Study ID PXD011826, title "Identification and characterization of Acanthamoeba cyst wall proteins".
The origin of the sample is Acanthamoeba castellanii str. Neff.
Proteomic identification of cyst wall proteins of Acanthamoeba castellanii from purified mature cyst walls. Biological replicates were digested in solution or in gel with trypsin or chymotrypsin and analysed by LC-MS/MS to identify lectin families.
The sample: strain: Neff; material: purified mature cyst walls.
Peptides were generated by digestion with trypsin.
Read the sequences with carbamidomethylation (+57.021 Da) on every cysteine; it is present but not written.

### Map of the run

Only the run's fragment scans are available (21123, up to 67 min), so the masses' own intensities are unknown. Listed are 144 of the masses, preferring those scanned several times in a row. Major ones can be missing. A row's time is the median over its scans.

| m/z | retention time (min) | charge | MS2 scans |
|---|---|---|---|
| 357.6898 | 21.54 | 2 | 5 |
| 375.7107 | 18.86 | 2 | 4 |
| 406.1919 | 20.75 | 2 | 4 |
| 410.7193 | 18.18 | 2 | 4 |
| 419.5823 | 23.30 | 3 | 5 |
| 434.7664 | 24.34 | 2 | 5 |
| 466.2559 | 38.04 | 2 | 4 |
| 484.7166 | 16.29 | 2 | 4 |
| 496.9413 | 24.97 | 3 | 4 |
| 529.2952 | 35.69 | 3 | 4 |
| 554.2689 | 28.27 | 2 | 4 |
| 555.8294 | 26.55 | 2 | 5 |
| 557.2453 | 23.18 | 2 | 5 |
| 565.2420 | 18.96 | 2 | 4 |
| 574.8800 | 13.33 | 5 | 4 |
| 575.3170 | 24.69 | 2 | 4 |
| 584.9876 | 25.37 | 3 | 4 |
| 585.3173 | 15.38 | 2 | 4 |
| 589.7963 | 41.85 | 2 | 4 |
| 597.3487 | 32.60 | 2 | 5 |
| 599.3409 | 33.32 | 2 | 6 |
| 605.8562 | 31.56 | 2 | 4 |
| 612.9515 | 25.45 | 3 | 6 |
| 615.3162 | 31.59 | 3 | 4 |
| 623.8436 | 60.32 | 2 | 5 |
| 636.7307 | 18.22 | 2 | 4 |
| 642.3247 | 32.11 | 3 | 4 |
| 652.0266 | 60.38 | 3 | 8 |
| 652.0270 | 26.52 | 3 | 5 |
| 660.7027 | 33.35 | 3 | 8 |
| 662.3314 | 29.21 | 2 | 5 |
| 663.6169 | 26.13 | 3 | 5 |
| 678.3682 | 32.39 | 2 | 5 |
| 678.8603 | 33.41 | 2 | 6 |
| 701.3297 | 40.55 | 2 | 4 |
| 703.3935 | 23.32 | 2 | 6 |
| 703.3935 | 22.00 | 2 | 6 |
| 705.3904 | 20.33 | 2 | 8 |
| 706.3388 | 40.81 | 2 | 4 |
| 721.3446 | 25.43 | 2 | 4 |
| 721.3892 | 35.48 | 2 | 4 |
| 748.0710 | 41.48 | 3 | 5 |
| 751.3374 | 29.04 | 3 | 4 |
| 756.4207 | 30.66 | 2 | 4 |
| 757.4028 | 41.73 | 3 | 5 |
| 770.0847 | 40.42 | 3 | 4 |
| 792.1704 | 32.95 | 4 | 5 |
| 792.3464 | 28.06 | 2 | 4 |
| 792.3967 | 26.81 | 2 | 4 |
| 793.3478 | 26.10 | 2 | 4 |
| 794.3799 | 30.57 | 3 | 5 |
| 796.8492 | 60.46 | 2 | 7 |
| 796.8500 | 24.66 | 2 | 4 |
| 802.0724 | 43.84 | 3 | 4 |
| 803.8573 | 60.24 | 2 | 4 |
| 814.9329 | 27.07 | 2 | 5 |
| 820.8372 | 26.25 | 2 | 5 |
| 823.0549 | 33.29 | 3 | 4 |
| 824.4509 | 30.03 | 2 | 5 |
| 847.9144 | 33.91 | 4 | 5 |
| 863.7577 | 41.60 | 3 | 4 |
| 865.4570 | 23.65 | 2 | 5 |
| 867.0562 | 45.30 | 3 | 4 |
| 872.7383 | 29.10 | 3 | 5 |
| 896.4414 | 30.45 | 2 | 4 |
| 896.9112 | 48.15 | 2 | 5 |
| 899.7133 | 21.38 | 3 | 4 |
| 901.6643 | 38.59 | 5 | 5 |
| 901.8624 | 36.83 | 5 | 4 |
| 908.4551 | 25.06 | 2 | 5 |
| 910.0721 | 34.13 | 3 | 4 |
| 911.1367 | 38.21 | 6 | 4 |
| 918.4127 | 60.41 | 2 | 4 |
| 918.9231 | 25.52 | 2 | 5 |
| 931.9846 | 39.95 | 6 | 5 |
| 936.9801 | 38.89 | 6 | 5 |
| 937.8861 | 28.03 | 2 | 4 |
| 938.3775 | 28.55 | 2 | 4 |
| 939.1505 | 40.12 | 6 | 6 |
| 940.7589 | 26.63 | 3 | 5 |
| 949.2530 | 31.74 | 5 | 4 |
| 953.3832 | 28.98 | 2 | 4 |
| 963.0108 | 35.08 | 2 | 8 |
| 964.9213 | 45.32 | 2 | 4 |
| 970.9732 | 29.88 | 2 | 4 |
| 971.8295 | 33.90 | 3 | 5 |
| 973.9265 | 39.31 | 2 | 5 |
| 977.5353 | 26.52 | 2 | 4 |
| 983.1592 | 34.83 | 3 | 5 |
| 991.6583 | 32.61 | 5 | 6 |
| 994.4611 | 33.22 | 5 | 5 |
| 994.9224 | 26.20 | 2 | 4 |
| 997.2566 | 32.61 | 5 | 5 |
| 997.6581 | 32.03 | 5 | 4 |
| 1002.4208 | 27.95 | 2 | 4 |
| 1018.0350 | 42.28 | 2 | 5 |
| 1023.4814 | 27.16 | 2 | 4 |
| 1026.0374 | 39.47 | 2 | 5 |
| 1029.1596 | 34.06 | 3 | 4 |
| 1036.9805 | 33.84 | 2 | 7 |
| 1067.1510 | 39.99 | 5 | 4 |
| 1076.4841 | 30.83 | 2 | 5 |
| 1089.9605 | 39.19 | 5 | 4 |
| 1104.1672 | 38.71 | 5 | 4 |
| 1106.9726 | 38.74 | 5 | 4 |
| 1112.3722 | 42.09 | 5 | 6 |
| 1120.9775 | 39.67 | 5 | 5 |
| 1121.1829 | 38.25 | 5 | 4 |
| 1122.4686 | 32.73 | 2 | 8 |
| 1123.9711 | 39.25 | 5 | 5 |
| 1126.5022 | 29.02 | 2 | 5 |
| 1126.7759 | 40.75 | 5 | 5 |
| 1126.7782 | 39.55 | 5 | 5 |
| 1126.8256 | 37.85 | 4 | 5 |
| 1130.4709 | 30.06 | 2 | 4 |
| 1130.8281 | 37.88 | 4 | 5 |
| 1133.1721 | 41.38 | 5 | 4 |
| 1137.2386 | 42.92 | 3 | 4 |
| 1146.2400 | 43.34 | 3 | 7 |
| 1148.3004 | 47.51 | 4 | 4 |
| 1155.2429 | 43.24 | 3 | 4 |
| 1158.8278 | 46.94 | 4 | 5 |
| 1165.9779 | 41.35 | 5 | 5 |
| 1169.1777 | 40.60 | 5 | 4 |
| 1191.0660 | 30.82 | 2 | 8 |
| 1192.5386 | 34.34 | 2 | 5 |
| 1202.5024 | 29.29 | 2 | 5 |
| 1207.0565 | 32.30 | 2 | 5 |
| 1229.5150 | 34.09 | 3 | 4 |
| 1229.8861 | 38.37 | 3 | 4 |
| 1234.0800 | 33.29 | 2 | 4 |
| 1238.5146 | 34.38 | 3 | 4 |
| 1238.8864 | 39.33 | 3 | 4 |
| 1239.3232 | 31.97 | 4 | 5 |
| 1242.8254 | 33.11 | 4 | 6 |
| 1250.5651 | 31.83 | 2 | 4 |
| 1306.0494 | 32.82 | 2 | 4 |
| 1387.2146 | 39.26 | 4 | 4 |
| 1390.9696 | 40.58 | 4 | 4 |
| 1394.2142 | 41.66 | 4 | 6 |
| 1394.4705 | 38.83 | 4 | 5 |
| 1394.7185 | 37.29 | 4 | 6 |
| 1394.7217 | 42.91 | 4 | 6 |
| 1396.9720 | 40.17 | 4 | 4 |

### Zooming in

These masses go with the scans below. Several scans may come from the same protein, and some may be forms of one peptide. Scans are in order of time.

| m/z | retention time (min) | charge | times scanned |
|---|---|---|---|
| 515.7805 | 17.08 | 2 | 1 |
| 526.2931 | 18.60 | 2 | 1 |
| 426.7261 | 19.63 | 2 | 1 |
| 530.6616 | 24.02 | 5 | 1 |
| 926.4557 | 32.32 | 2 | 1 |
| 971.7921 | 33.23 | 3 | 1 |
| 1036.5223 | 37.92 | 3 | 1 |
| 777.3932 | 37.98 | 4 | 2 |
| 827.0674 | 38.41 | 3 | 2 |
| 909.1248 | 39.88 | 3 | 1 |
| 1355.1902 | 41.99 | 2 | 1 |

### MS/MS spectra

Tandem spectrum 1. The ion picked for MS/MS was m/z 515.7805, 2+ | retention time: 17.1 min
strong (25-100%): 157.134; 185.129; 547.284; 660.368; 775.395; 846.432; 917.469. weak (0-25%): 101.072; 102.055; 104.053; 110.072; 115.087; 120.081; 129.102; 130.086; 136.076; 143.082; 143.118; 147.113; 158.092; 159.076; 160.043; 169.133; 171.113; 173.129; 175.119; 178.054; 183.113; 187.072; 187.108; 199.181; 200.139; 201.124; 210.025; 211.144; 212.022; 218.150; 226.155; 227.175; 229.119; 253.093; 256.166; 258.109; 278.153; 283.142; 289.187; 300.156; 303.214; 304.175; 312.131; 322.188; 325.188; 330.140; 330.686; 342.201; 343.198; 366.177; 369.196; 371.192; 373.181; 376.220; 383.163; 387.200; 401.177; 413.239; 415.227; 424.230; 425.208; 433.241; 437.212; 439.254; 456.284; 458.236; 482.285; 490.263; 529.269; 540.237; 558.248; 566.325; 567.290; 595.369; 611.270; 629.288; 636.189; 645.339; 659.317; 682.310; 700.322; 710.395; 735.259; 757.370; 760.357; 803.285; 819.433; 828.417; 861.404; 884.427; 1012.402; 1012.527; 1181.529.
Best hit: LAADLGGGSAAK (99%)
Protein: ATP synthase subunit beta (ACA1_367940, L8GXZ0)
Interpreted peaks:
147.113: y1
218.150: y2
289.187: y3
376.220: y4
433.241: y5
490.263: y6
547.284: y7
660.368: y8
330.686: y8²⁺
775.395: y9
846.432: y10
917.469: y11
185.129: b2
256.166: b3
371.192: b4
129.102: y1-H2O
130.086: y1-NH3
200.139: y2-H2O
201.124: y2-NH3
415.227: y5-H2O
529.269: y7-H2O
828.417: y10-H2O
157.134: a2
343.198: a4
115.087: internal AA-CO
143.082: internal AA
143.118: internal LG-CO
159.076: internal SA
171.113: internal LG
187.072: internal AD
229.119: internal DL
258.109: internal AAD
300.156: internal ADL

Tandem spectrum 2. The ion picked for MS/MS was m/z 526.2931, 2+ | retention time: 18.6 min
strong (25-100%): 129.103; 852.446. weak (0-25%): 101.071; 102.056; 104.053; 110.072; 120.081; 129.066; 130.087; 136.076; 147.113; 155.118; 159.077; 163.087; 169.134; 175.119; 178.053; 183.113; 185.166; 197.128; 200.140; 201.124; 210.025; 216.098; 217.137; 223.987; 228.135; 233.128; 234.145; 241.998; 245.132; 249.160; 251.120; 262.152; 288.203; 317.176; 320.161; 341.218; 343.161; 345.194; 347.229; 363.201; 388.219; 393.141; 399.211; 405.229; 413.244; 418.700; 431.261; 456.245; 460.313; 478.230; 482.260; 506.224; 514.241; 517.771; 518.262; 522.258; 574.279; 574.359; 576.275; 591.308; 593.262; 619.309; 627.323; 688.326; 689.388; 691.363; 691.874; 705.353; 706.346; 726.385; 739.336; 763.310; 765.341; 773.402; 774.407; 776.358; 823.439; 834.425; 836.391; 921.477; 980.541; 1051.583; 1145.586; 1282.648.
Best hit: AKYDNILSK (99%)
Protein: ATP synthase subunit beta (ACA1_367940, L8GXZ0)
Interpreted peaks:
147.113: y1
234.145: y2
347.229: y3
460.313: y4
574.359: y5
689.388: y6
345.194: y6²⁺
852.446: y7
980.541: y8
200.140: b2
363.201: b3
478.230: b4
705.353: b6
129.103: y1-H2O
130.087: y1-NH3
482.260: y8-NH3²⁺
183.113: b2-NH3
688.326: b6-NH3
1051.583: prec
341.218: internal NIL
343.161: internal DNI
393.141: internal YDN
456.245: internal DNIL
506.224: internal YDNI
136.076: imm Y

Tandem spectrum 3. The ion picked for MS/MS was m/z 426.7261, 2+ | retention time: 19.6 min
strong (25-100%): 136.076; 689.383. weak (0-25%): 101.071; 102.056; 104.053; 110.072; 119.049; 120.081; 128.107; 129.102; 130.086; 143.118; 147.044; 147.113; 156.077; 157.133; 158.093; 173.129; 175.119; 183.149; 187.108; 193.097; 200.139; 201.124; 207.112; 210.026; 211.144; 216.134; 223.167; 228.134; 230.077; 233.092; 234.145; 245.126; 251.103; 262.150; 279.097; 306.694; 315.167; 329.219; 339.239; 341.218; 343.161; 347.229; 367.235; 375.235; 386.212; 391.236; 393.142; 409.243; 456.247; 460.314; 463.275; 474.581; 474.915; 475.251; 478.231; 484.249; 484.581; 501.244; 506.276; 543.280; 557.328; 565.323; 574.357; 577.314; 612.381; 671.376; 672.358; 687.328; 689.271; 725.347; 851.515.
Compared with scan 2, the neutral mass is about 199.13 Da lighter. Shared peaks include that scan's y1, y2, y3, y4, y5 and y6. Moved by the same mass: that scan's b4 to 279.097 (b2 here).
Best hit: YDNILSK (99%)
Protein: ATP synthase subunit beta (ACA1_367940, L8GXZ0)
Interpreted peaks:
147.113: y1
234.145: y2
347.229: y3
460.314: y4
574.357: y5
689.383: y6
279.097: b2
393.142: b3
129.102: y1-H2O
130.086: y1-NH3
216.134: y2-H2O
329.219: y3-H2O
557.328: y5-NH3
671.376: y6-H2O
672.358: y6-NH3
251.103: a2
173.129: internal LS-CO
200.139: internal NI-CO
201.124: internal LS
228.134: internal NI
230.077: internal DN
341.218: internal NIL
343.161: internal DNI
456.247: internal DNIL
136.076: imm Y

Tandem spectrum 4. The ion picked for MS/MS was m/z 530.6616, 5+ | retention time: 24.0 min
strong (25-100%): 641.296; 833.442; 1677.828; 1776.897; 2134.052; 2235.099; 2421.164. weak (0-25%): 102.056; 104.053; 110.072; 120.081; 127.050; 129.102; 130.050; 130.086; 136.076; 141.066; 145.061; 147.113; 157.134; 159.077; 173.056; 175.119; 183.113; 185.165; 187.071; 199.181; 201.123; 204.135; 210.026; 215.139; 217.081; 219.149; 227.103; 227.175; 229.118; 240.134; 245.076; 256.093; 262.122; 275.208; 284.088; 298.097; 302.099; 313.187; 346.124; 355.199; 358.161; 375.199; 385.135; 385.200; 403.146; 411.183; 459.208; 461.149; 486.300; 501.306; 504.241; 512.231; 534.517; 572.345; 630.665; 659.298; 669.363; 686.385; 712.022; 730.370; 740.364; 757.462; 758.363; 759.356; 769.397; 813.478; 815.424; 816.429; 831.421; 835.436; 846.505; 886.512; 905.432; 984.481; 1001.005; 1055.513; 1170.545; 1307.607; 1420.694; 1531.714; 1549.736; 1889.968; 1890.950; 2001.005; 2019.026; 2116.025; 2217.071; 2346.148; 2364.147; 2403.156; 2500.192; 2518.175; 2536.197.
Best hit: not identified

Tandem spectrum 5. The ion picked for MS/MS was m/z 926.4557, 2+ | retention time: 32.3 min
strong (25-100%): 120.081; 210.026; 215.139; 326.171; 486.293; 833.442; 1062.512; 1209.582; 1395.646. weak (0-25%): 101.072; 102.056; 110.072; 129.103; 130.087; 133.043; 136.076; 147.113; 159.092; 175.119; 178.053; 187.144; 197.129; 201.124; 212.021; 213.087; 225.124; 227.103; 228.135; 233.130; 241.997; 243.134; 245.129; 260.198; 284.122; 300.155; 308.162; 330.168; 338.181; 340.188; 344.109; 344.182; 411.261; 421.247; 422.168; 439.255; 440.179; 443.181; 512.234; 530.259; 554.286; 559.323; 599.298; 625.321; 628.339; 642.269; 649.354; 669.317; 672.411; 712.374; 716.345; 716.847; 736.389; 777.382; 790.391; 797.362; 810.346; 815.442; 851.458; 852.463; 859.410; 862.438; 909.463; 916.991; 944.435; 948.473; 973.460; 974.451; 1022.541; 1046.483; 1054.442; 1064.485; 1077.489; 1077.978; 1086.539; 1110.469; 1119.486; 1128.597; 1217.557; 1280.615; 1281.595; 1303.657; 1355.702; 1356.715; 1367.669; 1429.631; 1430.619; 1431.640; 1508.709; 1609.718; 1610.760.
Best hit: ELTLDAFNDPSYPELK (99%)
Protein: ATP synthase subunit beta (ACA1_367940, L8GXZ0)
Interpreted peaks:
147.113: y1
260.198: y2
486.293: y4
649.354: y5
736.389: y6
833.442: y7
948.473: y8
1062.512: y9
1209.582: y10
1280.615: y11
1395.646: y12
243.134: b2
344.182: b3
129.103: y1-H2O
130.087: y1-NH3
225.124: b2-H2O
326.171: b3-H2O
439.255: b4-H2O
554.286: b5-H2O
625.321: b6-H2O
102.056: a1
215.139: a2
213.087: internal DP
227.103: internal PE
300.155: internal LDA
330.168: internal TLD
340.188: internal PEL
120.081: imm F
136.076: imm Y

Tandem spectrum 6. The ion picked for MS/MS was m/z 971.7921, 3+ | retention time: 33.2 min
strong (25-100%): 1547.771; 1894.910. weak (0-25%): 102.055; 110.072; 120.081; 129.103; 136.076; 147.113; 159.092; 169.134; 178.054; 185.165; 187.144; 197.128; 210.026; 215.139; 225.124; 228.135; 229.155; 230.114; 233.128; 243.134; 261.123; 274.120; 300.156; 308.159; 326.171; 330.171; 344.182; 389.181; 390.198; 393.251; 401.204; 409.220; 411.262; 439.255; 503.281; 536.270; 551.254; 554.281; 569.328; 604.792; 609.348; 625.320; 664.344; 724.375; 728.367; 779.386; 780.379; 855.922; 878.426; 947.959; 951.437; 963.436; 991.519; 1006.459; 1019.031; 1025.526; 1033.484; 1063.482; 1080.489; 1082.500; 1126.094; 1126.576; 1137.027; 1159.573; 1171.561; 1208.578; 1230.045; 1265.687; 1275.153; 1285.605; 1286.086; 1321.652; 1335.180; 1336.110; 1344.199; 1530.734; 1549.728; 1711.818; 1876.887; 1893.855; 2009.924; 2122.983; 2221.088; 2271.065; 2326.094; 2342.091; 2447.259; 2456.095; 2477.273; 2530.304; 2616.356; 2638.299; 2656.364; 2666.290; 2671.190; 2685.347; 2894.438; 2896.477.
Relative to scan 5, the neutral mass is about 1061.46 Da heavier. Recurring here: that scan's b2, b3 and y1. Moved by the same mass: scan 5's y2 to 1321.652 (y11 here), y4 to 1547.771 (y13 here), y7 to 1894.910 (y16 here), y8 to 2009.924 (y17 here), y10 to 2271.065 (y19 here).
Best hit: ELTLDAFNDPSYPELKEGDFELNEK (99%)
Protein: ATP synthase subunit beta (ACA1_367940, L8GXZ0)
Interpreted peaks:
147.113: y1
390.198: y3
503.281: y4
779.386: y6
951.437: y8
1080.489: y9
1208.578: y10
604.792: y10²⁺
1321.652: y11
1547.771: y13
855.922: y14²⁺
1894.910: y16
947.959: y16²⁺
2009.924: y17
2271.065: y19
2342.091: y20
1171.561: y20²⁺
1285.605: y22²⁺
2671.190: y23
1336.110: y23²⁺
243.134: b2
344.182: b3
129.103: y1-H2O
1530.734: y13-NH3
1876.887: y16-H2O
225.124: b2-H2O
326.171: b3-H2O
439.255: b4-H2O
554.281: b5-H2O
625.320: b6-H2O
102.055: a1
215.139: a2
228.135: internal LN
233.128: internal YP-CO
261.123: internal YP
300.156: internal LDA
401.204: internal TLDA
120.081: imm F
136.076: imm Y

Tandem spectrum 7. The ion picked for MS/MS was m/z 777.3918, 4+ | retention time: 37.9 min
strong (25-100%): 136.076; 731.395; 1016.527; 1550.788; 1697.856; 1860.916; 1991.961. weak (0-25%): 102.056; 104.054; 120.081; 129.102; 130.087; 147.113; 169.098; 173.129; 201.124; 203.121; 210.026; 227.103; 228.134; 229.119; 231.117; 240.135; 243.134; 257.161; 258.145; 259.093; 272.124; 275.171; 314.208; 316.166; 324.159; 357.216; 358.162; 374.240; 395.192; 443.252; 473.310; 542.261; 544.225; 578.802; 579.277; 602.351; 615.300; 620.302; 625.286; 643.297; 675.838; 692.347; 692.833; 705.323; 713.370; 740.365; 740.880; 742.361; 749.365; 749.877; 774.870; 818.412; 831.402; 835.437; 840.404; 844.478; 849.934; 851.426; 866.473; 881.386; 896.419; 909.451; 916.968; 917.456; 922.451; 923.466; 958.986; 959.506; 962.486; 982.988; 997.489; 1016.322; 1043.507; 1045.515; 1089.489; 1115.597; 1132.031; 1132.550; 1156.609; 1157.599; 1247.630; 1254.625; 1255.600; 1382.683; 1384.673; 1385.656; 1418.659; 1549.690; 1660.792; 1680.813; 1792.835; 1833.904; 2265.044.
Best hit: SILEGKYDHLPEPAFYMVGDIEEVVQK (99%)
Protein: ATP synthase subunit beta (ACA1_367940, L8GXZ0)
Interpreted peaks:
147.113: y1
275.171: y2
374.240: y3
473.310: y4
602.351: y5
731.395: y6
844.478: y7
959.506: y8
1016.527: y9
1115.597: y10
201.124: b2
314.208: b3
443.252: b4
1043.507: b9
1156.609: b10
578.802: b10²⁺
1550.788: b14
1697.856: b15
1860.916: b16
1991.961: b17
129.102: y1-H2O
130.087: y1-NH3
257.161: y2-H2O
258.145: y2-NH3
357.216: y3-NH3
922.451: b16-NH3²⁺
173.129: a2
169.098: internal PA
203.121: internal MV-CO
227.103: internal PE
228.134: internal VQ
229.119: internal DI
231.117: internal MV
243.134: internal LE
259.093: internal EE
272.124: internal VGD
316.166: internal PAF
358.162: internal DIE
395.192: internal PEPA
542.261: internal PEPAF
705.323: internal PEPAFY
102.056: imm E
104.054: imm M
120.081: imm F
136.076: imm Y

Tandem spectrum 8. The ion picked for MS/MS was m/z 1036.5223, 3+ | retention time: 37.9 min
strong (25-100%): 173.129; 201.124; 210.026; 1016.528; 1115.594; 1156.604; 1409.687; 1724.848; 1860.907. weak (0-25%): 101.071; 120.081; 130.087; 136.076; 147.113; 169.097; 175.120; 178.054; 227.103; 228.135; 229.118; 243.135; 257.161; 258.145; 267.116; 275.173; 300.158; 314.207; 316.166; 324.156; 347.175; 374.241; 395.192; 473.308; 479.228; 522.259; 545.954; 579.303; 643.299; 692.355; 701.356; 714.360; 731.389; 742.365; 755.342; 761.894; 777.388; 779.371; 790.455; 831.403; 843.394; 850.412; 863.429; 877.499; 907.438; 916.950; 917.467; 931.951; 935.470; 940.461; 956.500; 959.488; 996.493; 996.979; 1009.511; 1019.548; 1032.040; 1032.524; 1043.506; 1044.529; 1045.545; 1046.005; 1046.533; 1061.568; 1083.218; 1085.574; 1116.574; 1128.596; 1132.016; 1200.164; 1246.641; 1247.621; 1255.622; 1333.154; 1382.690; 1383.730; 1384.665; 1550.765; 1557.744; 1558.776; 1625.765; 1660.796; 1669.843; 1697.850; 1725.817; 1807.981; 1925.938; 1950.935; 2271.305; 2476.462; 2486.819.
Best hit: SILEGKYDHLPEPAFYMVGDIEEVVQK selected as M+1 (99%)
Protein: ATP synthase subunit beta (ACA1_367940, L8GXZ0)
Interpreted peaks:
147.113: y1
275.173: y2
374.241: y3
473.308: y4
731.389: y6
959.488: y8
1016.528: y9
1115.594: y10
1246.641: y11
1409.687: y12
1724.848: y15
1950.935: y17
1032.524: y18²⁺
201.124: b2
314.207: b3
1043.506: b9
522.259: b9²⁺
1156.604: b10
1382.690: b12
1550.765: b14
1697.850: b15
1860.907: b16
996.493: b17²⁺
1046.005: b18²⁺
130.087: y1-NH3
257.161: y2-H2O
258.145: y2-NH3
714.360: y6-NH3
173.129: a2
1128.596: a10
169.097: internal PA
227.103: internal PE
228.135: internal VQ
229.118: internal DI
243.135: internal LE
316.166: internal PAF
324.156: internal PEP
395.192: internal PEPA
479.228: internal PAFY
101.071: imm Q
120.081: imm F
136.076: imm Y

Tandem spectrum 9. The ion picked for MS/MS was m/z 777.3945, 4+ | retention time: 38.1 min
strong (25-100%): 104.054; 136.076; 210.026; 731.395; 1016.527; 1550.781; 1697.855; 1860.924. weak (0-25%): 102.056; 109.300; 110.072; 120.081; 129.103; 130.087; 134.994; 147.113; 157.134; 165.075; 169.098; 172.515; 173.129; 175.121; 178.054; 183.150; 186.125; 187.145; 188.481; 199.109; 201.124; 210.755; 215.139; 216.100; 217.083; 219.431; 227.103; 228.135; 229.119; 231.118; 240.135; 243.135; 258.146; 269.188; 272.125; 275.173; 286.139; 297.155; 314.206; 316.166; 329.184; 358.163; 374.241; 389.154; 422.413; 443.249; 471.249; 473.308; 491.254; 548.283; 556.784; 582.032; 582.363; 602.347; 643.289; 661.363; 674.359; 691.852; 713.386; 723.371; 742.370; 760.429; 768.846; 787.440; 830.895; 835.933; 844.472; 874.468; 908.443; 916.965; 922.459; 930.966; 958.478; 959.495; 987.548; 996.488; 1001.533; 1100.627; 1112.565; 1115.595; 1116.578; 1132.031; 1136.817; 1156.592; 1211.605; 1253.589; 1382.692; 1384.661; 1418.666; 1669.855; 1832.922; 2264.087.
The same precursor as scan 7 and at about the same time. Shared peaks include that scan's y3, y4, y5, y6, y7, y8, y9 and y10.
Best hit: SILEGKYDHLPEPAFYMVGDIEEVVQK (99%)
Protein: ATP synthase subunit beta (ACA1_367940, L8GXZ0)
Interpreted peaks:
147.113: y1
275.173: y2
374.241: y3
473.308: y4
602.347: y5
731.395: y6
844.472: y7
959.495: y8
1016.527: y9
1115.595: y10
201.124: b2
314.206: b3
443.249: b4
1156.592: b10
1382.692: b12
691.852: b12²⁺
1550.781: b14
1697.855: b15
1860.924: b16
930.966: b16²⁺
996.488: b17²⁺
1132.031: b20²⁺
129.103: y1-H2O
130.087: y1-NH3
258.146: y2-NH3
713.386: y6-H2O
471.249: y8-H2O²⁺
922.459: b16-NH3²⁺
173.129: a2
1669.855: a15
1832.922: a16
169.098: internal PA
186.125: internal GK
199.109: internal PE-CO
215.139: internal LE-CO
227.103: internal PE
228.135: internal VQ
229.119: internal DI
231.118: internal MV
243.135: internal LE
272.125: internal VGD
286.139: internal GDI
316.166: internal PAF
358.163: internal DIE
102.056: imm E
104.054: imm M
110.072: imm H
120.081: imm F
136.076: imm Y

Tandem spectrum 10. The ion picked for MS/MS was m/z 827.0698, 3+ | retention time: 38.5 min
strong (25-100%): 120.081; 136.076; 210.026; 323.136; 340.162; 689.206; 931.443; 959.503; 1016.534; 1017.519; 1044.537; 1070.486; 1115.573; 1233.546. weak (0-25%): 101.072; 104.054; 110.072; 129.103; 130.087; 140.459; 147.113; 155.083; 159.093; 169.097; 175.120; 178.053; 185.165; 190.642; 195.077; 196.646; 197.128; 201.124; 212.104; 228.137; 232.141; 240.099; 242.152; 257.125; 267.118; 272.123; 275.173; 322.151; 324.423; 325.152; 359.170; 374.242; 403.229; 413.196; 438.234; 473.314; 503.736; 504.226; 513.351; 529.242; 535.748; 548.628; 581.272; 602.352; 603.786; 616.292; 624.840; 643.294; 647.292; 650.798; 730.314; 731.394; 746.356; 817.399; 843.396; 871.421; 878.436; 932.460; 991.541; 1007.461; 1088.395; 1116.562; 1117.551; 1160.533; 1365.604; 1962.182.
Against scan 7, this peptide measures about 627.35 Da lighter. Recurring here: that scan's y2, y3, y4, y5, y6, y8, y9 and y10. Moved by the same mass: scan 7's b15 to 1070.486 (b9 here), b16 to 1233.546 (b10 here).
Best hit: YDHLPEPAFYMVGDIEEVVQK (99%)
Protein: ATP synthase subunit beta (ACA1_367940, L8GXZ0)
Interpreted peaks:
147.113: y1
275.173: y2
374.242: y3
473.314: y4
602.352: y5
731.394: y6
959.503: y8
1016.534: y9
1115.573: y10
529.242: b4
1070.486: b9
535.748: b9²⁺
1233.546: b10
129.103: y1-H2O
130.087: y1-NH3
272.123: internal VGD
101.072: imm Q
104.054: imm M
110.072: imm H
120.081: imm F
136.076: imm Y

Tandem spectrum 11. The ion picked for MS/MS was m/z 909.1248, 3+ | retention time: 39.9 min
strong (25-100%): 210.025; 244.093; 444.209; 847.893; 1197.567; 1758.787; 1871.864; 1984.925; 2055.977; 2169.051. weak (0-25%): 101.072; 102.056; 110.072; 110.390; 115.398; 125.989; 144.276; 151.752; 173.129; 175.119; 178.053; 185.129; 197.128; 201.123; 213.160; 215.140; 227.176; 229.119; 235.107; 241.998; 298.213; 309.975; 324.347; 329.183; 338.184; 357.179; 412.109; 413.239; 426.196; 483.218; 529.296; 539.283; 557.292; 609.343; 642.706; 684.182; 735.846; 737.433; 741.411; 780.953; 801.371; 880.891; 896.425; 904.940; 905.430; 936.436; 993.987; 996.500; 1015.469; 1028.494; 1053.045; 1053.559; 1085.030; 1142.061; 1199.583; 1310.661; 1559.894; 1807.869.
Best hit: SLQDIIAILGM(+15.99)DELSEEDKATVYR (99%)
Protein: ATP synthase subunit beta (ACA1_367940, L8GXZ0)
Interpreted peaks:
175.119: y1
338.184: y2
609.343: y5
737.433: y6
1197.567: y10
1310.661: y11
1758.787: y15
1871.864: y16
936.436: y16²⁺
1984.925: y17
2055.977: y18
1028.494: y18²⁺
2169.051: y19
1085.030: y19²⁺
201.123: b2
329.183: b3
444.209: b4
557.292: b5
741.411: b7
1807.869: y16-CH4SO
996.500: y18-CH4SO²⁺
1053.045: y19-CH4SO²⁺
426.196: b4-H2O
539.283: b5-H2O
173.129: a2
529.296: a5
185.129: internal IA
227.176: internal II
229.119: internal DI
244.093: internal QD
298.213: internal IIA
357.179: internal LQD
413.239: internal DIIA
101.072: imm Q
102.056: imm E

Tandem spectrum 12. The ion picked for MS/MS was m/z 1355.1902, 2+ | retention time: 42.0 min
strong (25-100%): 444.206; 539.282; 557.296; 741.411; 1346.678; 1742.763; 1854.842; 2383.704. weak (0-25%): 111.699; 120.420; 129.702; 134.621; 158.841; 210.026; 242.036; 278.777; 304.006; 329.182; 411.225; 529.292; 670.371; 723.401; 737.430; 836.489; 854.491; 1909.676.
Against scan 11, the neutral mass is about 15.99 Da lighter. The peaks in common include scan 11's b3, b4, b5, b7 and y6. Moved by the same mass: that scan's y15 to 1742.763.
Best hit: SLQDIIAILGMDELSEEDKATVYR (90%)
Protein: ATP synthase subunit beta (ACA1_367940, L8GXZ0)
Interpreted peaks:
737.430: y6
1742.763: y15
329.182: b3
444.206: b4
557.296: b5
670.371: b6
741.411: b7
854.491: b8
539.282: b5-H2O
723.401: b7-H2O
836.489: b8-H2O
529.292: a5
1346.678: prec-NH3²⁺

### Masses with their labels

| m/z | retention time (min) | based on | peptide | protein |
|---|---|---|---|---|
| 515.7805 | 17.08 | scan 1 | LAADLGGGSAAK | ATP synthase subunit beta (L8GXZ0) |
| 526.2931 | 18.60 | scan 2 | AKYDNILSK | ATP synthase subunit beta (L8GXZ0) |
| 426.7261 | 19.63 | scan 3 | YDNILSK | ATP synthase subunit beta (L8GXZ0) |
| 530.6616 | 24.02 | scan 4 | unknown | - |
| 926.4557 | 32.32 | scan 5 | ELTLDAFNDPSYPELK | ATP synthase subunit beta (L8GXZ0) |
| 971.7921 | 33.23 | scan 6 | ELTLDAFNDPSYPELKEGDFELNEK | ATP synthase subunit beta (L8GXZ0) |
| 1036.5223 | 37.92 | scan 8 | SILEGKYDHLPEPAFYMVGDIEEVVQK selected as M+1 | ATP synthase subunit beta (L8GXZ0) |
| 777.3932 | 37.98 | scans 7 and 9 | SILEGKYDHLPEPAFYMVGDIEEVVQK | ATP synthase subunit beta (L8GXZ0) |
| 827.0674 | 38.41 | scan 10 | YDHLPEPAFYMVGDIEEVVQK | ATP synthase subunit beta (L8GXZ0) |
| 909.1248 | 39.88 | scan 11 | SLQDIIAILGM(+15.99)DELSEEDKATVYR | ATP synthase subunit beta (L8GXZ0) |
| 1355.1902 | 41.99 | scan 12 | SLQDIIAILGMDELSEEDKATVYR | ATP synthase subunit beta (L8GXZ0) |

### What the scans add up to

- Scans 1, 2, 3, 5, 6, 7, 8, 9, 10, 11 and 12: 8 peptides of ATP synthase subunit beta (ACA1_367940, L8GXZ0). These scans cover residues 453-476, 513-539, 543-554, 570-594 and 628-636 of its 681 residues.